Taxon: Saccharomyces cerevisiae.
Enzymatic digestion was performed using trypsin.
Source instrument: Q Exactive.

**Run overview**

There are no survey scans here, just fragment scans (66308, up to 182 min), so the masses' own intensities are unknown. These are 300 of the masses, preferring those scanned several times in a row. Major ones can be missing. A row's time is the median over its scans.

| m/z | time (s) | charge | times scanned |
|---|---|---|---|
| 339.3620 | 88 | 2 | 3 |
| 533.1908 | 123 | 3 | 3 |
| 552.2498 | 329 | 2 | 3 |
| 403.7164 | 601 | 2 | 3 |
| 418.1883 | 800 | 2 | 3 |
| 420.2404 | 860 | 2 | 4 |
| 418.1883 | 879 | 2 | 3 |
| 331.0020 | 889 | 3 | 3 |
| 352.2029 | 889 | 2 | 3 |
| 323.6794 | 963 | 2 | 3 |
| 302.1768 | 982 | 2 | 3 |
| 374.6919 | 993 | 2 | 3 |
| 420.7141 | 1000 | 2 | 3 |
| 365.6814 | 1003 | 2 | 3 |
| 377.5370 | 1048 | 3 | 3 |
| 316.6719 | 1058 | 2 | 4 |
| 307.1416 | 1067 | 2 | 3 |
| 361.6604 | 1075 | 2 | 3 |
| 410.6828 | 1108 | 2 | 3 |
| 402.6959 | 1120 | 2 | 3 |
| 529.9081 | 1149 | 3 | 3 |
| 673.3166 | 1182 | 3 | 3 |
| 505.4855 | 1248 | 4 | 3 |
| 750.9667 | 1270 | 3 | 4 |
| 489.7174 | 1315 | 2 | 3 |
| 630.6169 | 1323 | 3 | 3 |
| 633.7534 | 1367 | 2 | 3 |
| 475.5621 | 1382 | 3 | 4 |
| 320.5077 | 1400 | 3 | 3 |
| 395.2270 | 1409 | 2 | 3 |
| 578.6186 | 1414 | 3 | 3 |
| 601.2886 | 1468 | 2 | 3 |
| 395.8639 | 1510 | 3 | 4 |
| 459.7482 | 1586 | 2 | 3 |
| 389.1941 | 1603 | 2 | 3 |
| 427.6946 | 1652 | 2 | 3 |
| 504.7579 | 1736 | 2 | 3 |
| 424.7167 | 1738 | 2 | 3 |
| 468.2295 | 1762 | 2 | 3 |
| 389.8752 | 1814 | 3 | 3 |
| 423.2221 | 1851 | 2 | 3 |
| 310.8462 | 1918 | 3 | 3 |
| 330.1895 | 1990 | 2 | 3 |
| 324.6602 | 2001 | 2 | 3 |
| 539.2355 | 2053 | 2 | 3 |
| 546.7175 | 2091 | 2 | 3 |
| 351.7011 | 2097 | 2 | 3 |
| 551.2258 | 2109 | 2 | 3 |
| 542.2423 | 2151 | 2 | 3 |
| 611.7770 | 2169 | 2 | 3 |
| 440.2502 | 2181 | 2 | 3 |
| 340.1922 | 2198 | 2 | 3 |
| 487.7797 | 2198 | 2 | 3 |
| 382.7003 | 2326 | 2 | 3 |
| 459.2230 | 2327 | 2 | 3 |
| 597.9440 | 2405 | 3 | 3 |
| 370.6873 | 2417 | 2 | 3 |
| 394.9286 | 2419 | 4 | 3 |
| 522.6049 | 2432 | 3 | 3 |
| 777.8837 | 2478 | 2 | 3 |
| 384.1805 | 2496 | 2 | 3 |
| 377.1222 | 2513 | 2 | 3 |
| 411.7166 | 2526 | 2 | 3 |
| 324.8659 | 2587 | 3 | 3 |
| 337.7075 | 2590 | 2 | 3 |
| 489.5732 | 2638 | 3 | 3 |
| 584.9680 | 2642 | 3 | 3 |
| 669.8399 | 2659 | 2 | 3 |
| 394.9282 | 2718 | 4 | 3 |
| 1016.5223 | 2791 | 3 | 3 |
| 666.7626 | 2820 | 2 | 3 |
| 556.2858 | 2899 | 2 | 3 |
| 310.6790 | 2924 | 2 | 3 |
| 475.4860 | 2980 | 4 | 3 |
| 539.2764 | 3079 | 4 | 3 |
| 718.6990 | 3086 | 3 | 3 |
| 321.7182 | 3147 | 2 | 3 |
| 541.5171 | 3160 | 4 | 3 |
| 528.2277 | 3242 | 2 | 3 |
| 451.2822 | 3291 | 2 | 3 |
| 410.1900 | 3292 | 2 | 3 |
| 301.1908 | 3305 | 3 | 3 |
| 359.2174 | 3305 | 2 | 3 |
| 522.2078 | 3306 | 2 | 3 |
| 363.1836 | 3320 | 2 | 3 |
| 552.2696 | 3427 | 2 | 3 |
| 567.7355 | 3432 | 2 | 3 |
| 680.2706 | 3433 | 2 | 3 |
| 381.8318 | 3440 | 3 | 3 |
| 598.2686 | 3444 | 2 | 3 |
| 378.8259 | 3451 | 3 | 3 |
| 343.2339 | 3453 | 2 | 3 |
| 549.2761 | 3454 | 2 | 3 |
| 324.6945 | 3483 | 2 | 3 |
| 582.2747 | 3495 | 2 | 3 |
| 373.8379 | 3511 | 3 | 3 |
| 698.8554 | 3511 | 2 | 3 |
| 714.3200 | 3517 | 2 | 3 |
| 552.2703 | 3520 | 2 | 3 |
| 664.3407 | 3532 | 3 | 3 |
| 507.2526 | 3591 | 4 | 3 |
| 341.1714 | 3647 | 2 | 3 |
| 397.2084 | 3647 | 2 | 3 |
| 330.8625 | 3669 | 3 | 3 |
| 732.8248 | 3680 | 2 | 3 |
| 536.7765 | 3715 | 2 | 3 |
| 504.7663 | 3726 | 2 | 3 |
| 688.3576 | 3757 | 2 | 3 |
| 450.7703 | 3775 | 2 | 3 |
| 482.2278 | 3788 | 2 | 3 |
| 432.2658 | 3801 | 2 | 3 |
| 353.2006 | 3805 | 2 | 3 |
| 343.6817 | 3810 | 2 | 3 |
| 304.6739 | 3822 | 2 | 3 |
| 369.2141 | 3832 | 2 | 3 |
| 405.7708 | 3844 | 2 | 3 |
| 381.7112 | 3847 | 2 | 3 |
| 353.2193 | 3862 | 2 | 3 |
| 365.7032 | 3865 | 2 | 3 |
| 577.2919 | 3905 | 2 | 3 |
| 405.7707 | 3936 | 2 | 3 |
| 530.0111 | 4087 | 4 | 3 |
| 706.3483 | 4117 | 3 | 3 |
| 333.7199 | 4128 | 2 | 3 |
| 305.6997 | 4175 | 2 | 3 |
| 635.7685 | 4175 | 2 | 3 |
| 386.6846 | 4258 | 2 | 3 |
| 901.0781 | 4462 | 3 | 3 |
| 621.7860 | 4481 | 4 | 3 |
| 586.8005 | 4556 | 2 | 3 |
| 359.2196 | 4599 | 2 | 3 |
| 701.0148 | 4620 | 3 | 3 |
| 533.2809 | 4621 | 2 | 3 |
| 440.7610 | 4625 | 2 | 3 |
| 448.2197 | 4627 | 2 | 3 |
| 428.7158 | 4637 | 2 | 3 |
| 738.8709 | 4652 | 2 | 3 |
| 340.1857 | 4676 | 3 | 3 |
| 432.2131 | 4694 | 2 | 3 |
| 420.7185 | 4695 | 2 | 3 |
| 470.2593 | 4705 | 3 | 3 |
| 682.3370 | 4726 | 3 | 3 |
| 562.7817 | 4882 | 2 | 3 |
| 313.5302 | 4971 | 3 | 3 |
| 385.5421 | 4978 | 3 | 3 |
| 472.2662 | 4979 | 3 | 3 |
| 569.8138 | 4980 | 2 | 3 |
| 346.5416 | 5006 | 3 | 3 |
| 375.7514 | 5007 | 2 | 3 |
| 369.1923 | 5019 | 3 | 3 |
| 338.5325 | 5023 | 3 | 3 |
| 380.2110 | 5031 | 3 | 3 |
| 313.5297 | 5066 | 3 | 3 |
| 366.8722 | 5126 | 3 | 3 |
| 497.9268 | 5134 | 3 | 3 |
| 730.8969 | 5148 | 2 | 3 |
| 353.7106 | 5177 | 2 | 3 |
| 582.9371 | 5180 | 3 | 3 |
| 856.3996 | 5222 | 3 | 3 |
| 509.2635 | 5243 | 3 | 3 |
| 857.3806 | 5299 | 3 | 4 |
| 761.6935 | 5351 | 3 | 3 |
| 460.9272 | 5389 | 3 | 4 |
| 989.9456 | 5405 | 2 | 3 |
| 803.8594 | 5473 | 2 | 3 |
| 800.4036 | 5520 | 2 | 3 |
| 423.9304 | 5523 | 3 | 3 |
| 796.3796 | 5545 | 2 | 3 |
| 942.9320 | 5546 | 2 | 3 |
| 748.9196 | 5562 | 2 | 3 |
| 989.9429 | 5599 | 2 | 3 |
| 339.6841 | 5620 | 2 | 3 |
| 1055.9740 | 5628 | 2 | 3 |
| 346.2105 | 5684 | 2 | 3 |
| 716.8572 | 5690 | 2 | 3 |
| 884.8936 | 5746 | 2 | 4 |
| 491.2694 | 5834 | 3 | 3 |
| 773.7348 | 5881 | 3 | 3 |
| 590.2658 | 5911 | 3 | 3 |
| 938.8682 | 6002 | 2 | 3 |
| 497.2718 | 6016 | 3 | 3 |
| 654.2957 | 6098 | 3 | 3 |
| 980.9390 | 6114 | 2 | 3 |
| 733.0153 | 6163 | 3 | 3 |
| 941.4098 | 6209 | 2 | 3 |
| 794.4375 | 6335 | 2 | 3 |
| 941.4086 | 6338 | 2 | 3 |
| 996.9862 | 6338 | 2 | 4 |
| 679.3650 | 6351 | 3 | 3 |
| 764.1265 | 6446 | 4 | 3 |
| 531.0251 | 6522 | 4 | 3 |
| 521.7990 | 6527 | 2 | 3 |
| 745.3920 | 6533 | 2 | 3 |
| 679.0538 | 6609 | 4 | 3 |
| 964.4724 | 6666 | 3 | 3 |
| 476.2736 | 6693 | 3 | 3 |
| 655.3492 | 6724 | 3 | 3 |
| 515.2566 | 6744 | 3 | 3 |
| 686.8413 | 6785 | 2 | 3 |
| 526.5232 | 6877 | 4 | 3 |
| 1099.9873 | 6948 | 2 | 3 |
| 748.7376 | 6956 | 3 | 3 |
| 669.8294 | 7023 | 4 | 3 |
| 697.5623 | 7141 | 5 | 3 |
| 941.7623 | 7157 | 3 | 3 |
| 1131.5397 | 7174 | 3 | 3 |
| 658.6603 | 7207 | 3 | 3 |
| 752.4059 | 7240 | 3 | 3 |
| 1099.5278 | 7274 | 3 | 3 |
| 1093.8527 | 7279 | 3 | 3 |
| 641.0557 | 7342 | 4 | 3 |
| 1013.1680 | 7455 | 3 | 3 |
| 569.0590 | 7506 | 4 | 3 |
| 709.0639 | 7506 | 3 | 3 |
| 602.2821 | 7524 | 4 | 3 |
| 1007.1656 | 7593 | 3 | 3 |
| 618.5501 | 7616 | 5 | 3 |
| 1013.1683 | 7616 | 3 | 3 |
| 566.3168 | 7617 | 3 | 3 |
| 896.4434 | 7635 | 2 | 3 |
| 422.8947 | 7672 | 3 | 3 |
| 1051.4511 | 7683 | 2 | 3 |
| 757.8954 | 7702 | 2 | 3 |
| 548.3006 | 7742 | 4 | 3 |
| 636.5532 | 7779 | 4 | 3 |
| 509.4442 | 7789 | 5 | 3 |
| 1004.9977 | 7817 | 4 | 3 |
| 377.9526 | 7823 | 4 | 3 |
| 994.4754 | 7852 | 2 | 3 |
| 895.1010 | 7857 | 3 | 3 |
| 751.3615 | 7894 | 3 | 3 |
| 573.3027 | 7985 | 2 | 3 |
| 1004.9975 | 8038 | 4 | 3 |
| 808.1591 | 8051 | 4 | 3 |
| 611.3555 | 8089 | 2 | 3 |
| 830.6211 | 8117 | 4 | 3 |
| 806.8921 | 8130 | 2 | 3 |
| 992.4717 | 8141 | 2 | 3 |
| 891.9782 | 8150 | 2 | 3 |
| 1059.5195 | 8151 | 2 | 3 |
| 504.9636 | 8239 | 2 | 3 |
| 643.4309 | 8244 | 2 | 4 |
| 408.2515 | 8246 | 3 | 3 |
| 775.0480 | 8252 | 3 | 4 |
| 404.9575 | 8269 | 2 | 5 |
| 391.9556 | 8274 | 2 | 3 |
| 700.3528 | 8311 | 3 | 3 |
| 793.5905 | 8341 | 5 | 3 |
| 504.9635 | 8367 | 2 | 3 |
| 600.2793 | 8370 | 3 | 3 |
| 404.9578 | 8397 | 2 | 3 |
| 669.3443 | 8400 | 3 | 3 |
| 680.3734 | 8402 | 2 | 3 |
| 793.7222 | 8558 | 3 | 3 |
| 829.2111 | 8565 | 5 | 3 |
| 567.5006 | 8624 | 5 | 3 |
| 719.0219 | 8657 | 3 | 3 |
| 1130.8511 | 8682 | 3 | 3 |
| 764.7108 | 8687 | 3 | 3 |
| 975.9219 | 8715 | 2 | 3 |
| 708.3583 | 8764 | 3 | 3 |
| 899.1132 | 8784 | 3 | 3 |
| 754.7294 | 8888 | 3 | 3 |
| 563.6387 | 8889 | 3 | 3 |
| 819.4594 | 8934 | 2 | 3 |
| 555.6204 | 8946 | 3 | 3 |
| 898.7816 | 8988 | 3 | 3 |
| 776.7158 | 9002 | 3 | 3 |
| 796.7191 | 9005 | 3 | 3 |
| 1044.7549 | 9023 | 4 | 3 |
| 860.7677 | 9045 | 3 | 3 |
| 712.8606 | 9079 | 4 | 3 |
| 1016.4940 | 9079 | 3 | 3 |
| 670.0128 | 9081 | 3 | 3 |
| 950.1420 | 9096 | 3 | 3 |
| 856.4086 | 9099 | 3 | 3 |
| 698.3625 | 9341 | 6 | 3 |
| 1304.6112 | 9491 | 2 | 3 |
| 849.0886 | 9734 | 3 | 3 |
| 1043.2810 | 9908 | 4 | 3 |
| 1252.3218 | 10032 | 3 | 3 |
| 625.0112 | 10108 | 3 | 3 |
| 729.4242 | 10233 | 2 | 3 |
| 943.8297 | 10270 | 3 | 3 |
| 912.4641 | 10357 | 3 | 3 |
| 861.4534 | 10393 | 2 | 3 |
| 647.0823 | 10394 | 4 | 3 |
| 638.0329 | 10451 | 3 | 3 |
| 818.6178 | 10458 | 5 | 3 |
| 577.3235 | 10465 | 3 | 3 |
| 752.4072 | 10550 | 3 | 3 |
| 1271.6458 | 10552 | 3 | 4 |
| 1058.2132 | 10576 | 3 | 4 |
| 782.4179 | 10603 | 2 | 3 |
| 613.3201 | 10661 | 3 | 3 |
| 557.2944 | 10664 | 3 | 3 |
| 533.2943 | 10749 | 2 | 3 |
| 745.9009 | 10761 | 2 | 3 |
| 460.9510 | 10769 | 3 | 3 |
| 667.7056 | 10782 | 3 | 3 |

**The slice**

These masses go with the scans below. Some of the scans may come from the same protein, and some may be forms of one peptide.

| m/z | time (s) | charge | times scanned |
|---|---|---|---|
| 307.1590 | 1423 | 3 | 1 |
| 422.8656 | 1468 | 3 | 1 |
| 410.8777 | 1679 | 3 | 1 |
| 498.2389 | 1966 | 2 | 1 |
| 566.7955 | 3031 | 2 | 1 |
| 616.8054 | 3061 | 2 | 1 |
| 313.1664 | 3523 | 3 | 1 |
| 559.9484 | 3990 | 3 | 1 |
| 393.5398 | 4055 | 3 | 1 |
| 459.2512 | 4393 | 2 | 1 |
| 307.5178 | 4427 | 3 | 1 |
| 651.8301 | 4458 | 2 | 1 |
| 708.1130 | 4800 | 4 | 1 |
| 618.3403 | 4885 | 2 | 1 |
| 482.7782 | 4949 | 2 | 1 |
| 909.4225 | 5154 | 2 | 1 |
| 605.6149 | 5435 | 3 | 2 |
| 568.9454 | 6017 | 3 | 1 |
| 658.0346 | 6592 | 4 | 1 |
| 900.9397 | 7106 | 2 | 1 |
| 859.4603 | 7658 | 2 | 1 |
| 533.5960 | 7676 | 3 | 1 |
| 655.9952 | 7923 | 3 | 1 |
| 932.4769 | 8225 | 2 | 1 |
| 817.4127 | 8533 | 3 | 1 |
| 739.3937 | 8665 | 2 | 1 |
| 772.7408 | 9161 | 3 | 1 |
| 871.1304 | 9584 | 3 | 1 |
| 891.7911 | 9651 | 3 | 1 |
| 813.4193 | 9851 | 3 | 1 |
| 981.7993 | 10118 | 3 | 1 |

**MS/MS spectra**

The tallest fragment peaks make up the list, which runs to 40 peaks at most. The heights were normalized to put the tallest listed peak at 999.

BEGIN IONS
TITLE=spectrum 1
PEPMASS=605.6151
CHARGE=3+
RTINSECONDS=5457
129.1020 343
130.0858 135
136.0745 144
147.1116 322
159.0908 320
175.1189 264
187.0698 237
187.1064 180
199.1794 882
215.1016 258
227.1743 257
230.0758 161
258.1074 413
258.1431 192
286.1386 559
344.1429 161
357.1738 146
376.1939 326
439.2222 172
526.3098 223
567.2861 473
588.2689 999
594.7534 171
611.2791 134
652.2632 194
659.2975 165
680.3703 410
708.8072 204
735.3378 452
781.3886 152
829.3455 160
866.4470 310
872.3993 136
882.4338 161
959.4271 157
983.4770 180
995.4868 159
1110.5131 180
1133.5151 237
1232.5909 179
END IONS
Best candidate: unassigned

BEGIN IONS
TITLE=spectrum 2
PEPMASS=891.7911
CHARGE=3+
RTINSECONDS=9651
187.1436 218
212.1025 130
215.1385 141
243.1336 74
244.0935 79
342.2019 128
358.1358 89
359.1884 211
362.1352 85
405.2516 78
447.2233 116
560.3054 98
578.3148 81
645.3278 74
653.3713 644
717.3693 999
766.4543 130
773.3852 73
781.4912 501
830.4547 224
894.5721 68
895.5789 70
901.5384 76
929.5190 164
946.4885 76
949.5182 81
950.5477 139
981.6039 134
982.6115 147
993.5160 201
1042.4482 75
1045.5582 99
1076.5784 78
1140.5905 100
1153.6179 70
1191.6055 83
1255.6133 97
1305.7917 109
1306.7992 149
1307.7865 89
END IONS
Best candidate: TLSYLLDGTVLNQDFYIPM[Oxidation]QGIR (fairly confident)
Source protein: Alanine/arginine aminopeptidase (AAP1, P37898)
Peak assignments:
mz,ion
717.3693,y6+
653.3713,y6-CH4SO+
830.4547,y7+
187.1436,a2+
359.1884,y6++
993.5160,y8+
929.5190,y8-CH4SO+
215.1385,b2+
766.4543,y7-CH4SO+
342.2019,int LLD
447.2233,b4-H2O+
1140.5905,y9+
1045.5582,b10-H2O+
560.3054,b5-H2O+
1255.6133,y10+
358.1358,int NQD
1191.6055,y10-CH4SO+
578.3148,b5+
244.0935,int QD
946.4885,b9-H2O+

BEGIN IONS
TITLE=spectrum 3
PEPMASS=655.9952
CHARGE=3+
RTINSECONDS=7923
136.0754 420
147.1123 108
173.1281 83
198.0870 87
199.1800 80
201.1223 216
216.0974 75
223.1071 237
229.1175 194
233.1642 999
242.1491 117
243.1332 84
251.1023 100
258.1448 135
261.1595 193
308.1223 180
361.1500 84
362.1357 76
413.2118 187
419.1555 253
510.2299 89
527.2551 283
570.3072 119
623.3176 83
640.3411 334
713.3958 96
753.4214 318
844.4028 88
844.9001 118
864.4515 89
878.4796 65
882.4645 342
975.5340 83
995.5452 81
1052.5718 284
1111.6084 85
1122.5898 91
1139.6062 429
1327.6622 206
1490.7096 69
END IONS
Best candidate: FLQSYGMSGLEILNHEK (confident)
Source protein: tRNA ligase (TRL1, P09880)
Peak assignments:
mz,ion
233.1642,a2+
1139.6062,y10+
136.0754,immonium Y
882.4645,y7+
640.3411,y5+
753.4214,y6+
1052.5718,y9+
527.2551,y4+
223.1071,int SY-CO
1327.6622,y12+
261.1595,b2+
413.2118,y3+
308.1223,int SYG
258.1448,y2-H2O+
570.3072,y10++
844.9001,y15-NH3++
242.1491,int LQ
147.1123,y1+
251.1023,int SY
1122.5898,y10-NH3+
510.2299,y4-NH3+
864.4515,y7-H2O+
844.4028,y15-H2O++
198.0870,int QS-H2O
243.1332,int LE
623.3176,y5-NH3+
995.5452,y8+
216.0974,int QS
1490.7096,y13+

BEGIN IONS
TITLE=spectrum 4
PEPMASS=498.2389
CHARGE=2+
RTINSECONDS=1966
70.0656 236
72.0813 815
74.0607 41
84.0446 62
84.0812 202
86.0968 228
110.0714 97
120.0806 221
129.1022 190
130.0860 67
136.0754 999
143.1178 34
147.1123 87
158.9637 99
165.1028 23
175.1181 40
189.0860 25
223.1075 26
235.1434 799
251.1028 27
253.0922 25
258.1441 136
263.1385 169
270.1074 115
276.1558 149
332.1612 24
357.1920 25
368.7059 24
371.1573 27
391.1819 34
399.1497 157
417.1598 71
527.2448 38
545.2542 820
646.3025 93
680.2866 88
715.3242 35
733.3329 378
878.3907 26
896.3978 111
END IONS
Best candidate: VYSTPGDEK (confident)
Source protein: Alanine/arginine aminopeptidase (AAP1, P37898)
Peak assignments:
mz,ion
136.0754,immonium Y
545.2542,y5+
72.0813,immonium V
235.1434,a2+
733.3329,y7+
70.0656,immonium P
84.0812,immonium K-NH3
129.1022,y1-H2O+
263.1385,b2+
399.1497,int PGDE
276.1558,y2+
258.1441,y2-H2O+
270.1074,int PGD
896.3978,y8+
646.3025,y6+
147.1123,y1+
130.0860,y1-NH3+
84.0446,immonium E-H2O
74.0607,immonium T
527.2448,y5-H2O+
715.3242,y7-H2O+
391.1819,y3+
251.1028,int YS
371.1573,int TPGD
223.1075,int YS-CO
878.3907,y8-H2O+
189.0860,int ST
332.1612,b3-H2O+

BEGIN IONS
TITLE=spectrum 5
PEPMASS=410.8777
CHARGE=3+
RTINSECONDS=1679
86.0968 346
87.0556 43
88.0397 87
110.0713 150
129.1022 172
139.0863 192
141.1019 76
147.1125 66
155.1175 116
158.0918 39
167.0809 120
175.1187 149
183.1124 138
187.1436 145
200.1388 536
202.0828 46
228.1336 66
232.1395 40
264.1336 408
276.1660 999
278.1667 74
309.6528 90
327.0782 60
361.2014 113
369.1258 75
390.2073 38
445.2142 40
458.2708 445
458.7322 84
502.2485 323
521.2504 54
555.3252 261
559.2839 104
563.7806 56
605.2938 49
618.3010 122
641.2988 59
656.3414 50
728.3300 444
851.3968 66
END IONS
Best candidate: NISSNRPADTR (confident)
Source protein: Cap-associated protein CAF20 (CAF20, P12962)
Peak assignments:
mz,ion
276.1660,y2+
200.1388,a2+
86.0968,immonium L/I
502.2485,y9++
175.1187,y1+
559.2839,y5+
88.0397,immonium D
458.7322,y8++
228.1336,b2+
202.0828,int SN
87.0556,a1+
445.2142,int SSNR
158.0918,y1-NH3+

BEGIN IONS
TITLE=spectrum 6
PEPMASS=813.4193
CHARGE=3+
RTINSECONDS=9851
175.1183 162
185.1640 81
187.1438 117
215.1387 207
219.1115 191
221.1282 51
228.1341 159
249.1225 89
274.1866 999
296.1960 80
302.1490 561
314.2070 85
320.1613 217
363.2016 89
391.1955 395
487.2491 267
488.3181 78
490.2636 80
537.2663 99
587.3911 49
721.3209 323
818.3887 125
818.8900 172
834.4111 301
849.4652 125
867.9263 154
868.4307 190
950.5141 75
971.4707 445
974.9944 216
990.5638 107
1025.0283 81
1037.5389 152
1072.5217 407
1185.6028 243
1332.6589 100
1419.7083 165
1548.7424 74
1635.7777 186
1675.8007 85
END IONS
Best candidate: ATFAVTLVSESFLTHLSNMDVR (confident)
Source protein: Alanine/arginine aminopeptidase (AAP1, P37898)
Peak assignments:
mz,ion
274.1866,y2+
302.1490,b3-H2O+
971.4707,y8+
1072.5217,y9+
391.1955,b4+
721.3209,y6+
834.4111,y7+
1185.6028,y10+
320.1613,b3+
974.9944,y17++
215.1387,int TL
219.1115,int FA
868.4307,y15++ isotope
1635.7777,y14+
818.8900,y14++ isotope
1419.7083,y12+
175.1183,y1+
867.9263,y15++
818.3887,y14++
187.1438,int TL-CO
1332.6589,y11+
249.1225,int TF
363.2016,a4+
314.2070,int VTL
296.1960,int VTL-H2O
490.2636,b5+
1548.7424,y13+
221.1282,int TF-CO

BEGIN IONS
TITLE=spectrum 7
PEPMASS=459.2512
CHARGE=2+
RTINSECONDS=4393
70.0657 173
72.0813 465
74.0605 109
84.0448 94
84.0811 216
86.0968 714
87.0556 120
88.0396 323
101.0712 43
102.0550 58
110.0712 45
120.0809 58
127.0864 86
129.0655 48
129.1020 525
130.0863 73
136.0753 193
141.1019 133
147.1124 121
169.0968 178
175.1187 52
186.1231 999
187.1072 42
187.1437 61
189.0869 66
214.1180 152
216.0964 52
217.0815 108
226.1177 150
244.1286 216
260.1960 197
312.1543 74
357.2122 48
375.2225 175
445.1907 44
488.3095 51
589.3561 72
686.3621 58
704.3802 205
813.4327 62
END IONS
Best candidate: VESNDIIK (leaning)
Source protein: Ribosome biogenesis protein UTP30 (UTP30, P36144), if the peptide is right
Peak assignments:
mz,ion
86.0968,immonium L/I
129.1020,y1-H2O+
72.0813,immonium V
88.0396,immonium D
84.0811,immonium K-NH3
260.1960,y2+
147.1124,y1+
87.0556,immonium N
84.0448,immonium E-H2O
130.0863,y1-NH3+
102.0550,immonium E
488.3095,y4+

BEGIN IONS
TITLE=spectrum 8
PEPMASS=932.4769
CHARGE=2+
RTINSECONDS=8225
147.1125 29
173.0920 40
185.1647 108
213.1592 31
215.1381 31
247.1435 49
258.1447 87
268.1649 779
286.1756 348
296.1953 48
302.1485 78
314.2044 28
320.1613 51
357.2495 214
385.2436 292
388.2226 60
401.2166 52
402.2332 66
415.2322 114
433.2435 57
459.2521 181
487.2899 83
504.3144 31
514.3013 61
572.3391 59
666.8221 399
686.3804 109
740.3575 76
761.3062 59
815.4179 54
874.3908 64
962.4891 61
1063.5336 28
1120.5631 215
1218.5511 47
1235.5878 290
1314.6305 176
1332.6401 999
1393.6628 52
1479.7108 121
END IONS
Best candidate: ATLVFPN[Deamidated]GTFENLGPSAK (confident)
Source protein: Alanine/arginine aminopeptidase (AAP1, P37898)
Peak assignments:
mz,ion
1332.6401,y13+
268.1649,b3-H2O+
666.8221,y13++
286.1756,b3+
385.2436,b4+
1235.5878,y12+
1120.5631,y11+
357.2495,a4+
459.2521,y5+
1314.6305,y13-H2O+
1479.7108,y14+
686.3804,y7+
185.1647,int LV-CO
740.3575,y14++
402.2332,y4+
514.3013,b5-H2O+
962.4891,y9+
572.3391,y6+
815.4179,y8+
247.1435,int VF
296.1953,int TLV-H2O
1218.5511,y12-NH3+
173.0920,b2+
213.1592,int LV
215.1381,int TL
147.1125,y1+
1063.5336,y10+
314.2044,int TLV

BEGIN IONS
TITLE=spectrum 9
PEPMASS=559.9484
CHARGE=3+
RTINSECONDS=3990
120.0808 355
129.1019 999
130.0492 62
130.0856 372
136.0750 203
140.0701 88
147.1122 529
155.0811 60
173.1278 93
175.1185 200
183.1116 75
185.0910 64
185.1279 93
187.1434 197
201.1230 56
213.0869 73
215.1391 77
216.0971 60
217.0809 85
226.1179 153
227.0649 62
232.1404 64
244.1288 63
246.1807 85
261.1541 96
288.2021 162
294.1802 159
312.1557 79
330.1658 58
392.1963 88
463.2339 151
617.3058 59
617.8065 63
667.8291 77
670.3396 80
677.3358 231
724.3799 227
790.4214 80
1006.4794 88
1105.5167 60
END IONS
Best candidate: ETLTKDEHTSELFK (fairly confident)
Source protein: Ribosome biogenesis protein UTP30 (UTP30, P36144)
Peak assignments:
mz,ion
129.1019,y1-H2O+
147.1122,y1+
130.0856,y1-NH3+
120.0808,immonium F
724.3799,y6+
294.1802,y2+
670.3396,b6-H2O+
312.1557,int SEL-H2O
667.8291,y11++
213.0869,b2-H2O+
617.8065,y10++ isotope
1105.5167,y9+
617.3058,y10++
330.1658,int SEL

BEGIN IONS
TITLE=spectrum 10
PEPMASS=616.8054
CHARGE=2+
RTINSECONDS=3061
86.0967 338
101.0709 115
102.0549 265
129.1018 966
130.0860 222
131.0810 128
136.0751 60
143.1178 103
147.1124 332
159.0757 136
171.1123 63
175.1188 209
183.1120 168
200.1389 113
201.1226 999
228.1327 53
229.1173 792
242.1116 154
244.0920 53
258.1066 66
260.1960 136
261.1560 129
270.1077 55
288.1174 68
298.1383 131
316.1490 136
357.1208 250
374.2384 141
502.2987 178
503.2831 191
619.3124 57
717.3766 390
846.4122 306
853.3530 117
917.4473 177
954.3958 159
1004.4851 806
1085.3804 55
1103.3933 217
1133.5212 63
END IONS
Best candidate: VESAEVDENIK (confident)
Source protein: tRNA ligase (TRL1, P09880)
Peak assignments:
mz,ion
201.1226,a2+
129.1018,y1-H2O+
1004.4851,y9+
229.1173,b2+
717.3766,y6+
86.0967,immonium L/I
147.1124,y1+
846.4122,y7+
102.0549,immonium E
130.0860,y1-NH3+
503.2831,y4+
917.4473,y8+
374.2384,y3+
159.0757,int SA
316.1490,b3+
260.1960,y2+
298.1383,b3-H2O+
131.0810,int SA-CO
200.1389,int NI-CO
288.1174,int ESA
1133.5212,y10+
270.1077,int ESA-H2O
244.0920,int EN
228.1327,int NI

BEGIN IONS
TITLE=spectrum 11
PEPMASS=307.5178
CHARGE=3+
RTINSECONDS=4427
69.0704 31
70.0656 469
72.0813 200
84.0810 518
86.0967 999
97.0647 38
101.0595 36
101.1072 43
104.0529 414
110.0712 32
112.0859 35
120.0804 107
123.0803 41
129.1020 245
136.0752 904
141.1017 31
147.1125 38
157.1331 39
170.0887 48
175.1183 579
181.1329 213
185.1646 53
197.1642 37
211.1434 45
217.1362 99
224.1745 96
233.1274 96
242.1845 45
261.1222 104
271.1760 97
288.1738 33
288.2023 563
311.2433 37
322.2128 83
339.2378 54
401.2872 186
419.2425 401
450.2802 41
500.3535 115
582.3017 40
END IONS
Best candidate: KLPYMIR (confident)
Source protein: Ribosome biogenesis protein UTP30 (UTP30, P36144)
Peak assignments:
mz,ion
86.0967,immonium L/I
136.0752,immonium Y
175.1183,y1+
288.2023,y2+
84.0810,immonium K-NH3
70.0656,immonium P
104.0529,immonium M
419.2425,y3+
261.1222,int PY
271.1760,y2-NH3+
233.1274,int PY-CO
224.1745,b2-H2O+
322.2128,b3-NH3+
339.2378,b3+
211.1434,int LP
242.1845,b2+
101.1072,a1+
582.3017,y4+
311.2433,a3+
112.0859,immonium R-NH3

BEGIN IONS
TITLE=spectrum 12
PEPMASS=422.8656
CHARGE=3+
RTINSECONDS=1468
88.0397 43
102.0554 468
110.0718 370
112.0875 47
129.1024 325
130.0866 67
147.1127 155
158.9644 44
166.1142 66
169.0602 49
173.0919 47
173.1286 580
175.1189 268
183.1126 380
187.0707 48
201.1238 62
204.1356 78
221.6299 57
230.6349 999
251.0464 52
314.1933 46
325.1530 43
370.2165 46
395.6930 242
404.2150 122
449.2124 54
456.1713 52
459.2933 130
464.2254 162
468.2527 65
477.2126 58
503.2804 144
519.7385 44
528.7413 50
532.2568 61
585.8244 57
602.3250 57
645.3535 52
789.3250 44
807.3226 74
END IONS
Best candidate: [Gln->pyro-Glu]-QVEHTNDERR (confident)
Source protein: cAMP-dependent protein kinase type 3 (TPK3, P05986) (or a close relative)
Peak assignments:
mz,ion
230.6349,y3++
102.0554,immonium E
183.1126,a2+
110.0718,immonium H
175.1189,y1+
395.6930,y6++
464.2254,y7++
807.3226,b7+
166.1142,y2++
477.2126,b4+
221.6299,y3-H2O++
449.2124,a4+
528.7413,y8++
112.0875,immonium R-NH3
314.1933,y2-NH3+
789.3250,b7-H2O+
519.7385,y8-H2O++
88.0397,immonium D

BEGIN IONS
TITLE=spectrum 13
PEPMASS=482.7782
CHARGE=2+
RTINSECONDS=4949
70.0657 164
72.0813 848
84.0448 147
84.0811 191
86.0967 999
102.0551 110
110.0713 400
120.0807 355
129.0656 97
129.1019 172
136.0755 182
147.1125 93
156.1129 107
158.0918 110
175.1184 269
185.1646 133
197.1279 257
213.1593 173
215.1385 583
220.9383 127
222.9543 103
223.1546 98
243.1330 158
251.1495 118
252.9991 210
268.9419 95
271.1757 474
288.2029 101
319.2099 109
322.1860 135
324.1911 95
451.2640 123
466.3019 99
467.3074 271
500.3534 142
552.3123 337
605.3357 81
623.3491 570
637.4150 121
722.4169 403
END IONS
Best candidate: EIVATYLR (confident)
Source protein: Alanine/arginine aminopeptidase (AAP1, P37898)
Peak assignments:
mz,ion
86.0967,immonium L/I
72.0813,immonium V
215.1385,a2+
623.3491,y5+
271.1757,y2-NH3+
722.4169,y6+
552.3123,y4+
175.1184,y1+
136.0755,immonium Y
213.1593,int IV
243.1330,b2+
84.0448,immonium E-H2O
185.1646,int IV-CO
451.2640,y3+
102.0551,a1+
158.0918,y1-NH3+
288.2029,y2+
324.1911,b3-H2O+
605.3357,y5-H2O+

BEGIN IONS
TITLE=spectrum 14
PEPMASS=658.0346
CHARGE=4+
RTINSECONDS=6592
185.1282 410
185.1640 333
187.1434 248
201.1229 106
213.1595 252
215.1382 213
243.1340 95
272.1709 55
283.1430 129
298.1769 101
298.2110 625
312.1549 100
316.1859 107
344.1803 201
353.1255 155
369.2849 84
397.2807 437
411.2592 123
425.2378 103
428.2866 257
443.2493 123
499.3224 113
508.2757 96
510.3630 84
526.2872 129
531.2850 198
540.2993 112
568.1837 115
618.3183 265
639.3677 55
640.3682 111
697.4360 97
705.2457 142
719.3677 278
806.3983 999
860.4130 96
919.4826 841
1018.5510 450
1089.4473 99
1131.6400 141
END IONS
Best candidate: YFHSDRDDEYVLN[Deamidated]GIVHEC[Methylthio]DR (tentative)
Source protein: Enhancer of translation termination 1 (ETT1, Q08421), if the peptide is right
Peak assignments:
mz,ion
353.1255,y5++
705.2457,y5+
283.1430,a2+
568.1837,y4+
1089.4473,y9+

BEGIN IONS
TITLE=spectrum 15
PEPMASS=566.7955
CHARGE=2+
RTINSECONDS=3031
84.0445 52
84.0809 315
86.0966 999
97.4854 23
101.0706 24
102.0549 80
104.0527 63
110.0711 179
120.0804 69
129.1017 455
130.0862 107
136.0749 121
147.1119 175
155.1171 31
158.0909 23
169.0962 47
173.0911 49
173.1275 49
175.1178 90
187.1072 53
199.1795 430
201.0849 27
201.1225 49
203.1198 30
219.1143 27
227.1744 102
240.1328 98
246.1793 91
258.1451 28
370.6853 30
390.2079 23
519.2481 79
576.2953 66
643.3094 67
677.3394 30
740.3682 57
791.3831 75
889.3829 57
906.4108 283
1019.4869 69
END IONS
Best candidate: LLDNTNTDVK (confident)
Source protein: Enhancer of translation termination 1 (ETT1, Q08421)
Peak assignments:
mz,ion
86.0966,immonium L/I
129.1017,y1-H2O+
199.1795,a2+
84.0809,immonium K-NH3
906.4108,y8+
147.1119,y1+
130.0862,y1-NH3+
227.1744,b2+
246.1793,y2+
791.3831,y7+
1019.4869,y9+
576.2953,y5+
889.3829,y8-NH3+
677.3394,y6+

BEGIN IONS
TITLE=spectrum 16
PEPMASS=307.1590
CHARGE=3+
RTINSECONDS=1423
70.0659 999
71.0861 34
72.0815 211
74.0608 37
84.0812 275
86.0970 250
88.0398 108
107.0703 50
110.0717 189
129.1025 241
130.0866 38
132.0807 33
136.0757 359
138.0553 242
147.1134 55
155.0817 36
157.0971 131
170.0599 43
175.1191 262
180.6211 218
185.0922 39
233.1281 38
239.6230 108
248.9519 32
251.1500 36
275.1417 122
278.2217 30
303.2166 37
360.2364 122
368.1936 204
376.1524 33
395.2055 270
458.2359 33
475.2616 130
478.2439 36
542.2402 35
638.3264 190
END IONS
Best candidate: PSPYDGKR (confident)
Source protein: tRNA ligase (TRL1, P09880)
Peak assignments:
mz,ion
70.0659,immonium P
136.0757,immonium Y
84.0812,immonium K-NH3
175.1191,y1+
180.6211,y3++
368.1936,y6++
638.3264,y5+
157.0971,a2+
475.2616,y4+
360.2364,y3+
88.0398,immonium D
185.0922,b2+
303.2166,y2+
376.1524,int PYD
458.2359,y4-NH3+

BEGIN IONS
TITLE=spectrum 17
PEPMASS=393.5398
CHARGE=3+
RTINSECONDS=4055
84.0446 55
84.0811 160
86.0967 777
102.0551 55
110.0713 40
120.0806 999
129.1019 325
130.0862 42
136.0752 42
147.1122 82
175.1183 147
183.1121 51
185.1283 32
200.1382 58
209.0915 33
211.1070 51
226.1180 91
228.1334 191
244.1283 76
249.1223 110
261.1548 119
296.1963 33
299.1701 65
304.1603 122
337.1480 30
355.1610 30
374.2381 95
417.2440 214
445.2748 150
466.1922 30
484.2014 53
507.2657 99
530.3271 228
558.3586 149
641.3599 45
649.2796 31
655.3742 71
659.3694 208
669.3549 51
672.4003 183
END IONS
Best candidate: FEDKELLER (confident)
Source protein: Alanine/arginine aminopeptidase (AAP1, P37898)
Peak assignments:
mz,ion
120.0806,immonium F
86.0967,immonium L/I
530.3271,y4+
417.2440,y3+
659.3694,y5+
84.0811,immonium K-NH3
175.1183,y1+
304.1603,y2+
249.1223,a2+
507.2657,y8-H2O++
244.1283,int DK
102.0551,immonium E
84.0446,immonium E-H2O
641.3599,y5-H2O+
649.2796,b5+

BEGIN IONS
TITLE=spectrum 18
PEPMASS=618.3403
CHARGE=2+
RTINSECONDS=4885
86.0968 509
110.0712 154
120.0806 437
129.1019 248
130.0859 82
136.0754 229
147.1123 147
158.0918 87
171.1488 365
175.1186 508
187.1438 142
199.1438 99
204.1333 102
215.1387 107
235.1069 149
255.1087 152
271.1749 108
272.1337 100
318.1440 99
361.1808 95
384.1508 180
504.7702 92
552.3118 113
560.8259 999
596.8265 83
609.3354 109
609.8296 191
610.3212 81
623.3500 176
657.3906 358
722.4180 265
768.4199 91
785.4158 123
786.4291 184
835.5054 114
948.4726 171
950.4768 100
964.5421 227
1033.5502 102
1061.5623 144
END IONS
Against scan 13, this peptide measures about 271.12 Da heavier. Recurring here: that scan's y1+, y4+, y5+ and y6+.
Best candidate: DREIVATYLR (confident)
Source protein: Alanine/arginine aminopeptidase (AAP1, P37898)
Peak assignments:
mz,ion
560.8259,y9++
86.0968,immonium L/I
175.1186,y1+
722.4180,y6+
136.0754,immonium Y
964.5421,y8+
609.8296,precursor-NH3++
384.1508,b3-NH3+
623.3500,y5+
948.4726,b8+
255.1087,b2-NH3+
1061.5623,b9+
785.4158,b7+
835.5054,y7+
552.3118,y4+
609.3354,precursor-H2O++
271.1749,y2-NH3+
272.1337,b2+
158.0918,y1-NH3+

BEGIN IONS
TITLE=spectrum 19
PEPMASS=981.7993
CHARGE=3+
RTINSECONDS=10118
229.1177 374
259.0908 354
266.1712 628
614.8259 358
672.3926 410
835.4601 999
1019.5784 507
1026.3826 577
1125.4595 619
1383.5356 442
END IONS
Best candidate: [Acetyl]-MDDDHEQLVEELEAVEAIYPDLLSK (fairly confident)
Source protein: Protein IMPACT homolog (YIH1, P25637)
Peak assignments:
mz,ion
835.4601,y7+
1125.4595,b9+
1026.3826,b8+
1019.5784,y9+
1383.5356,b11+
672.3926,y6+
229.1177,int VE
259.0908,int EE

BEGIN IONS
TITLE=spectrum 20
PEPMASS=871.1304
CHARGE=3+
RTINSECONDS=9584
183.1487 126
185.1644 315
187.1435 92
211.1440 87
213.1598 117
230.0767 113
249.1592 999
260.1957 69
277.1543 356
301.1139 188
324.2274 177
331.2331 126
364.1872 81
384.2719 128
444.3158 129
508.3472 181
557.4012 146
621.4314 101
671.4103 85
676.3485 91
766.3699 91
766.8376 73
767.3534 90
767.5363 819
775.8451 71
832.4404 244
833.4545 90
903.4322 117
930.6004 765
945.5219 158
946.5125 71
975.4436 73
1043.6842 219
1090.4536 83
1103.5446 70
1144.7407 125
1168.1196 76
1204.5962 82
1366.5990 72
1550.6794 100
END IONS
Best candidate: YLSTGDVKEEEDTTIYPILLALK (confident)
Source protein: Alanine/arginine aminopeptidase (AAP1, P37898)
Peak assignments:
mz,ion
249.1592,a2+
767.5363,y7+
930.6004,y8+
277.1543,b2+
1043.6842,y9+
508.3472,int PILLA
324.2274,int PIL
557.4012,y5+
444.3158,y4+
384.2719,y7++
331.2331,y3+
183.1487,int PI-CO
1144.7407,y10+
621.4314,int PILLAL
1550.6794,b14-H2O+
211.1440,int PI
364.1872,b3+
1168.1196,y21++
1366.5990,b12+
775.8451,b14-H2O++
260.1957,y2+

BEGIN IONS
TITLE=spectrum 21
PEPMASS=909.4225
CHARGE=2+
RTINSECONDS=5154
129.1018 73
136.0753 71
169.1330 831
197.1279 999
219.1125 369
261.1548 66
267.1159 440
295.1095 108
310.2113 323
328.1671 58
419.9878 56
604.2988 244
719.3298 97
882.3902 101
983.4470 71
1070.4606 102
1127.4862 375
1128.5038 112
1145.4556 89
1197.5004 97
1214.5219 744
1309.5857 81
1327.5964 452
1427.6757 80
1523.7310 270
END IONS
Best candidate: YMPVISGSTYDNTQNK (confident)
Source protein: Oligopeptide transporter 1 (OPT1, P40897)
Peak assignments:
mz,ion
197.1279,int PV
169.1330,int PV-CO
1214.5219,b11+
1327.5964,y12+
267.1159,a2+
1127.4862,y10+
310.2113,int PVI
1523.7310,y14+
604.2988,y5+
295.1095,b2+
1070.4606,y9+
882.3902,y7+
719.3298,y6+
1197.5004,y11-NH3+
1309.5857,y12-H2O+
129.1018,y1-H2O+
136.0753,immonium Y
983.4470,y8+
261.1548,y2+
328.1671,int MPV

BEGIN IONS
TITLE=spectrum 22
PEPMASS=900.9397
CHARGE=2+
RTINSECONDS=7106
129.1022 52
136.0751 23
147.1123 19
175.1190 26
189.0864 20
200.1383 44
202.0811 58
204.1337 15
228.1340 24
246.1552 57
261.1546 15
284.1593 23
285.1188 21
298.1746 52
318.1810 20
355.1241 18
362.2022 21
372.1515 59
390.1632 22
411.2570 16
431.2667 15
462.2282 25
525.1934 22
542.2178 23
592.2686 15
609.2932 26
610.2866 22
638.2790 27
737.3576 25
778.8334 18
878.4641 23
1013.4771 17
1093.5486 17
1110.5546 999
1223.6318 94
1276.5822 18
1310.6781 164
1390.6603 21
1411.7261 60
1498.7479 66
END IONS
Best candidate: TSNSTSLPIYQFSEAR (confident)
Source protein: Ribosome biogenesis protein UTP30 (UTP30, P36144)
Peak assignments:
mz,ion
1110.5546,y9+
1310.6781,y11+
1223.6318,y10+
1498.7479,y13+
1411.7261,y12+
372.1515,b4-H2O+
202.0811,int SN
246.1552,y2+
298.1746,int SLP
175.1190,y1+
609.2932,y5+
462.2282,y4+
737.3576,y6+
136.0751,immonium Y
390.1632,b4+
285.1188,b3-H2O+
189.0864,b2+
1093.5486,y9-NH3+
411.2570,int SLPI
592.2686,y5-NH3+

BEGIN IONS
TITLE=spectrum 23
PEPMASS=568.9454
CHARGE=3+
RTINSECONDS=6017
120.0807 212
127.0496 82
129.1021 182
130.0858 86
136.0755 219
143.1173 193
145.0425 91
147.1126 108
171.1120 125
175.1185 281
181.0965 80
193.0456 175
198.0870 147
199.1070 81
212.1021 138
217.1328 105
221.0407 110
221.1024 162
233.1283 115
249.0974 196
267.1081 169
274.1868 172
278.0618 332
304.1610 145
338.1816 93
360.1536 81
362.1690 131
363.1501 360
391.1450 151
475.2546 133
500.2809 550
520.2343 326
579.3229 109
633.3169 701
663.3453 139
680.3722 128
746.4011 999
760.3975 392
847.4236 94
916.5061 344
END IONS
Best candidate: GDPTYLPNSPYPEVR (fairly confident)
Source protein: Oligopeptide transporter 1 (OPT1, P40897)
Peak assignments:
mz,ion
500.2809,y4+
760.3975,y6+
175.1185,y1+
136.0755,immonium Y
274.1868,y2+
663.3453,y5+
475.2546,int PTYL
362.1690,int PTY
847.4236,y7+

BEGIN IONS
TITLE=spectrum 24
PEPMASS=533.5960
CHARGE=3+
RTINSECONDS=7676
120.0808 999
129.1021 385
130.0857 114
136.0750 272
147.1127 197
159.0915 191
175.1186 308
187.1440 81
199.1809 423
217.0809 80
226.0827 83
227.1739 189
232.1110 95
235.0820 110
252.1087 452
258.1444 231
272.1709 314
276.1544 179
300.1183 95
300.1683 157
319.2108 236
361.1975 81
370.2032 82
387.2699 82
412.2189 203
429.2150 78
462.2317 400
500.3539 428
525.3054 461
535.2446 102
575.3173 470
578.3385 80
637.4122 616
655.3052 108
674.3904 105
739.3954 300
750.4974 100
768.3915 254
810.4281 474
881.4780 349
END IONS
Best candidate: NHPWFNEVIWEK (confident)
Source protein: cAMP-dependent protein kinase type 3 (TPK3, P05986)
Peak assignments:
mz,ion
120.0808,immonium F
575.3173,y4+
252.1087,b2+
462.2317,y3+
129.1021,y1-H2O+
258.1444,y2-H2O+
147.1127,y1+
159.0915,immonium W
276.1544,y2+
130.0857,y1-NH3+
235.0820,b2-NH3+
674.3904,y5+
535.2446,b4+
429.2150,int IWE

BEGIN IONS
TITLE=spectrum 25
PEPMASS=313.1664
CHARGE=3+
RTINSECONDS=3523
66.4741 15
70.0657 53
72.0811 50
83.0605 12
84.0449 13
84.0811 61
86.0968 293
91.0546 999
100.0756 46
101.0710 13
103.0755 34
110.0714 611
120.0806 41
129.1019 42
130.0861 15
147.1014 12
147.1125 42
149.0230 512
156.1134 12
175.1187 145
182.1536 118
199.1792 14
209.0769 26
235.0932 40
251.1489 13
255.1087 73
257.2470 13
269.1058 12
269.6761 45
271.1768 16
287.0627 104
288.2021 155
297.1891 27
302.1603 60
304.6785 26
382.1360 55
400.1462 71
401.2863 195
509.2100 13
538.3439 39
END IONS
Best candidate: HC[Methylthio]IHLLR (confident)
Source protein: Vacuolar aminopeptidase 1 (APE1, P14904)
Peak assignments:
mz,ion
110.0714,immonium H
86.0968,immonium L/I
401.2863,y3+
288.2021,y2+
175.1187,y1+
287.0627,b2+
400.1462,b3+
382.1360,b3-H2O+
269.6761,y4++
538.3439,y4+
271.1768,y2-NH3+
251.1489,int IH
269.1058,b4++

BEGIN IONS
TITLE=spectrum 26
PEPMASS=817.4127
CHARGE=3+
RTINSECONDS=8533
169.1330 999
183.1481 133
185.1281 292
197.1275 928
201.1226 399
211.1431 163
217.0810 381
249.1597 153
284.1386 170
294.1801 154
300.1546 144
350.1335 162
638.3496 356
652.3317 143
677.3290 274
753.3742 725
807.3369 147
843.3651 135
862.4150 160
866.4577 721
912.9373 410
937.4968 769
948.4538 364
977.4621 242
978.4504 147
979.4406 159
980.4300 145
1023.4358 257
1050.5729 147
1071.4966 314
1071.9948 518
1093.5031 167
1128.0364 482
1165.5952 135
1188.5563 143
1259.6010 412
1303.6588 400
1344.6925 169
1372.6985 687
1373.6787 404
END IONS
Best candidate: unassigned

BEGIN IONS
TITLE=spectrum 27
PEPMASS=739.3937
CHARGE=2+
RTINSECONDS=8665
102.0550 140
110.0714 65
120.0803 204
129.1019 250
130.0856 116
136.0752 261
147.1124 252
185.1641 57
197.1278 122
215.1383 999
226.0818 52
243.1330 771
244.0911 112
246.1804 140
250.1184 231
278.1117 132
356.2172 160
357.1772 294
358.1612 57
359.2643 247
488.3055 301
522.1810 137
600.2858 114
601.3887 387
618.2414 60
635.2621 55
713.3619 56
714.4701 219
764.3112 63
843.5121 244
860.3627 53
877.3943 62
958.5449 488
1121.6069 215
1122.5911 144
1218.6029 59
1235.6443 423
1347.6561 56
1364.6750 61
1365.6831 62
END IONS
Best candidate: IENYDEIIELVK (confident)
Source protein: tRNA ligase (TRL1, P09880)
Peak assignments:
mz,ion
215.1383,a2+
243.1330,b2+
958.5449,y8+
1235.6443,y10+
601.3887,y5+
488.3055,y4+
357.1772,b3+
136.0752,immonium Y
147.1124,y1+
129.1019,y1-H2O+
359.2643,y3+
843.5121,y7+
250.1184,int NY-CO
714.4701,y6+
1121.6069,y9+
356.2172,int EII
102.0550,immonium E
246.1804,y2+
522.1810,int ENYD
278.1117,int NY
130.0856,y1-NH3+
244.0911,int EN
764.3112,b6+
877.3943,b7+
1365.6831,y11+ isotope
1364.6750,y11+
618.2414,b5-NH3+
1218.6029,y10-NH3+
358.1612,int DEI
1347.6561,y11-NH3+
635.2621,b5+
860.3627,b7-NH3+
226.0818,int EN-H2O

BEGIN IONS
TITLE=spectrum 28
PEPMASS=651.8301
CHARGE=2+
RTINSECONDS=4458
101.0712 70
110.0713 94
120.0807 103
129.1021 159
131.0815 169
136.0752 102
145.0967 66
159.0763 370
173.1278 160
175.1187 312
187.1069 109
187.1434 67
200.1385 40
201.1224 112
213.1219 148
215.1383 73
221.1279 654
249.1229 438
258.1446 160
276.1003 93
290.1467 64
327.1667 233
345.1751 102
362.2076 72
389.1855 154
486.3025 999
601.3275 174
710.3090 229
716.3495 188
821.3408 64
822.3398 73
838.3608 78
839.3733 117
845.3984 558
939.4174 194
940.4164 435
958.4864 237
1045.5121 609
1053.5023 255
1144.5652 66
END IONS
Best candidate: SAVSIEDDPTIR (confident)
Source protein: Oligopeptide transporter 1 (OPT1, P40897)
Peak assignments:
mz,ion
486.3025,y4+
1045.5121,y9+
845.3984,y7+
159.0763,b2+
175.1187,y1+
958.4864,y8+
327.1667,b4-H2O+
716.3495,y6+
601.3275,y5+
131.0815,a2+
258.1446,b3+
173.1278,int SI-CO
201.1224,int SI
187.1069,int VS
345.1751,b4+
215.1383,int TI
187.1434,int TI-CO

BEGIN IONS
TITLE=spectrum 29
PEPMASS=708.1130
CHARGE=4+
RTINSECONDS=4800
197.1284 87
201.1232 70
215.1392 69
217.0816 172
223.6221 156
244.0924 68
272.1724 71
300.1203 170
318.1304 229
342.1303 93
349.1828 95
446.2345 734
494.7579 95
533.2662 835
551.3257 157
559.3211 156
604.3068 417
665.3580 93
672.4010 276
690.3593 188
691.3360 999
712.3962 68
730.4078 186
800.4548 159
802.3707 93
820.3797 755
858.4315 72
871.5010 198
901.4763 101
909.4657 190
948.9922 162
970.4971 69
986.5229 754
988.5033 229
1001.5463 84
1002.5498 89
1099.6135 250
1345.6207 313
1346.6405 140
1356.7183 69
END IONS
Best candidate: KQTATSIGNSPVTAKPEDAIESASPSSR (fairly confident)
Source protein: Multicopy suppressor of SEC21 protein 27 (MST27, P53176) (or a close relative)
Peak assignments:
mz,ion
691.3360,y7+
533.2662,y5+
820.3797,y8+
446.2345,y4+
604.3068,y6+
1345.6207,y13+
988.5033,b10+
730.4078,b7+
217.0816,int ES
948.9922,b19++
223.6221,y4++
901.4763,b9+
349.1828,y3+
494.7579,b10++
342.1303,int PED
802.3707,y8-H2O+
197.1284,int PV
858.4315,y26+++
201.1232,int SI
970.4971,b10-H2O+
1356.7183,b14+
712.3962,b7-H2O+

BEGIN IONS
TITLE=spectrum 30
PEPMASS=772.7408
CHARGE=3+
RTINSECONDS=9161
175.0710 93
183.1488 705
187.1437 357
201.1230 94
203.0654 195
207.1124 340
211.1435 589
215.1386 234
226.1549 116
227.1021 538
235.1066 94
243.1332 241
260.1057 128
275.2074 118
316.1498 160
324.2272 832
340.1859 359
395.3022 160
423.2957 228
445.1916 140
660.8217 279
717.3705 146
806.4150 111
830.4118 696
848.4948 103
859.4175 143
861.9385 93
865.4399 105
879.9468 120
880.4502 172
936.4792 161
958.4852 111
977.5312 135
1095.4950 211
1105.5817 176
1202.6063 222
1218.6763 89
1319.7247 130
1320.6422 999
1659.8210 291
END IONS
Best candidate: AYPILVPEIPKDDEIETAFR (fairly confident)
Source protein: tRNA ligase (TRL1, P09880)
Peak assignments:
mz,ion
1320.6422,y11+
324.2272,int PIL
830.4118,y14++
340.1859,int PEI
207.1124,a2+
1659.8210,y14+
660.8217,y11++
423.2957,int PILV
1095.4950,y9+
880.4502,y15++ isotope
936.4792,y16++
717.3705,y12++
1319.7247,b12-NH3+
879.9468,y15++
865.4399,y7+
235.1066,b2+
Likely also present: SDLEMQYETLQEELM[Oxidation]ALKK/3 at m/z 772.38, with b2+ 203.0654, y2+ 275.2074, b3+ 316.1498, b4+ 445.1916, y7+ 848.4948, y8+ 977.5312, y10+ 1218.6763

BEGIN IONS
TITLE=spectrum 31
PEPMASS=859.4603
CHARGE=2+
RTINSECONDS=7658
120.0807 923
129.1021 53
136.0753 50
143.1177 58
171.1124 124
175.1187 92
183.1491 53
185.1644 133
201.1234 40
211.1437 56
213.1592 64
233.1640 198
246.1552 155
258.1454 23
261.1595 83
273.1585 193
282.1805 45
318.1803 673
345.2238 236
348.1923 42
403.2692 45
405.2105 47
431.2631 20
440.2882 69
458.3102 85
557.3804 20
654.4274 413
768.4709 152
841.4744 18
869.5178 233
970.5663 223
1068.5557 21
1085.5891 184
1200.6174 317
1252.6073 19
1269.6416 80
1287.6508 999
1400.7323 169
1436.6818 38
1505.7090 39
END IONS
Best candidate: GLFISDDTTNPVIVAR (confident)
Source protein: tRNA ligase (TRL1, P09880)
Peak assignments:
mz,ion
1287.6508,y12+
120.0807,immonium F
318.1803,b3+
654.4274,y6+
1200.6174,y11+
345.2238,y3+
869.5178,y8+
970.5663,y9+
233.1640,int LF-CO
1085.5891,y10+
1400.7323,y13+
246.1552,y2+
768.4709,y7+
185.1644,int VI-CO
171.1124,b2+
175.1187,y1+
458.3102,y4+
261.1595,int LF
1269.6416,y12-H2O+
213.1592,int VI
143.1177,a2+
403.2692,a4+
348.1923,int FIS
201.1234,int IS
1068.5557,y10-NH3+
431.2631,b4+
557.3804,y5+

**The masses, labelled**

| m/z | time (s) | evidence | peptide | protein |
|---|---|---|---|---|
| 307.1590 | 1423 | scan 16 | PSPYDGKR | TRL1 |
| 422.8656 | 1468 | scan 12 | [Gln->pyro-Glu]-QVEHTNDERR | TPK3 (or a close relative) |
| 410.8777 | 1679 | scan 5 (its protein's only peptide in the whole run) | NISSNRPADTR | CAF20 (rests on one peptide) |
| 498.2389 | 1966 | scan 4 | VYSTPGDEK | AAP1 |
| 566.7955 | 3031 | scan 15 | LLDNTNTDVK | ETT1 |
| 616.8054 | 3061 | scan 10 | VESAEVDENIK | TRL1 |
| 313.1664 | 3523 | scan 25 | HC[Methylthio]IHLLR | APE1 |
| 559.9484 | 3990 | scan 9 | ETLTKDEHTSELFK | UTP30 |
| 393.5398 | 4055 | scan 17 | FEDKELLER | AAP1 |
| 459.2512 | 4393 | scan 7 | VESNDIIK (uncertain) | UTP30, if the peptide is right |
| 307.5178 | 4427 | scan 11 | KLPYMIR | UTP30 |
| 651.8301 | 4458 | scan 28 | SAVSIEDDPTIR | OPT1 |
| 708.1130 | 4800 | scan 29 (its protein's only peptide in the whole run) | KQTATSIGNSPVTAKPEDAIESASPSSR | MST27 (or a close relative) (rests on one peptide) |
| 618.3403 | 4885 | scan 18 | DREIVATYLR | AAP1 |
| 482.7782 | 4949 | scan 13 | EIVATYLR | AAP1 |
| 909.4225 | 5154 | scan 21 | YMPVISGSTYDNTQNK | OPT1 |
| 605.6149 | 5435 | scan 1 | unknown | - |
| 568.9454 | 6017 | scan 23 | GDPTYLPNSPYPEVR | OPT1 |
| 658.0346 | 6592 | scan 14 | YFHSDRDDEYVLN[Deamidated]GIVHEC[Methylthio]DR (uncertain) | ETT1, if the peptide is right |
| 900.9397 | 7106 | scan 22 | TSNSTSLPIYQFSEAR | UTP30 |
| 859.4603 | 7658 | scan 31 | GLFISDDTTNPVIVAR | TRL1 |
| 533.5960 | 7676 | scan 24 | NHPWFNEVIWEK | TPK3 |
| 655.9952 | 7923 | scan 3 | FLQSYGMSGLEILNHEK | TRL1 |
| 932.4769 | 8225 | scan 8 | ATLVFPN[Deamidated]GTFENLGPSAK | AAP1 |
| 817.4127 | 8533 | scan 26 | unknown | - |
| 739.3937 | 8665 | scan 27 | IENYDEIIELVK | TRL1 |
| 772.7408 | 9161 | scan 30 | AYPILVPEIPKDDEIETAFR | TRL1 |
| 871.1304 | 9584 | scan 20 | YLSTGDVKEEEDTTIYPILLALK | AAP1 |
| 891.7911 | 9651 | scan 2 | TLSYLLDGTVLNQDFYIPM[Oxidation]QGIR | AAP1 |
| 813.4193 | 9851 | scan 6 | ATFAVTLVSESFLTHLSNMDVR | AAP1 |
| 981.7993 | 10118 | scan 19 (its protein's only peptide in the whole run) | [Acetyl]-MDDDHEQLVEELEAVEAIYPDLLSK | YIH1 (rests on one peptide) |

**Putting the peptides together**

- Scans 2, 4, 6, 8, 13, 17, 18 and 20: 8 peptides of Alanine/arginine aminopeptidase (AAP1, P37898). These scans cover residues 77-94, 150-171, 216-224, 470-492, 726-757 and 841-850 of its 856 residues.
- Scans 3, 10, 16, 27, 30 and 31: 6 peptides of tRNA ligase (TRL1, P09880). These scans cover residues 2-9, 67-82, 355-371, 580-599, 635-646 and 799-809 of its 827 residues.
- Scans 9, 11 and 22: 3 peptides of Ribosome biogenesis protein UTP30 (UTP30, P36144). These scans cover residues 85-98, 149-155 and 246-261 of its 274 residues. Scan 7 may belong here too.
- Scans 12 and 24: 2 peptides of cAMP-dependent protein kinase type 3 (TPK3, P05986). These scans cover residues 129-138 and 338-349 of its 398 residues. 1 of the peptides could also come from a close relative.
- Scans 21, 23 and 28: 3 peptides of Oligopeptide transporter 1 (OPT1, P40897). These scans cover residues 77-103 and 383-398 of its 799 residues.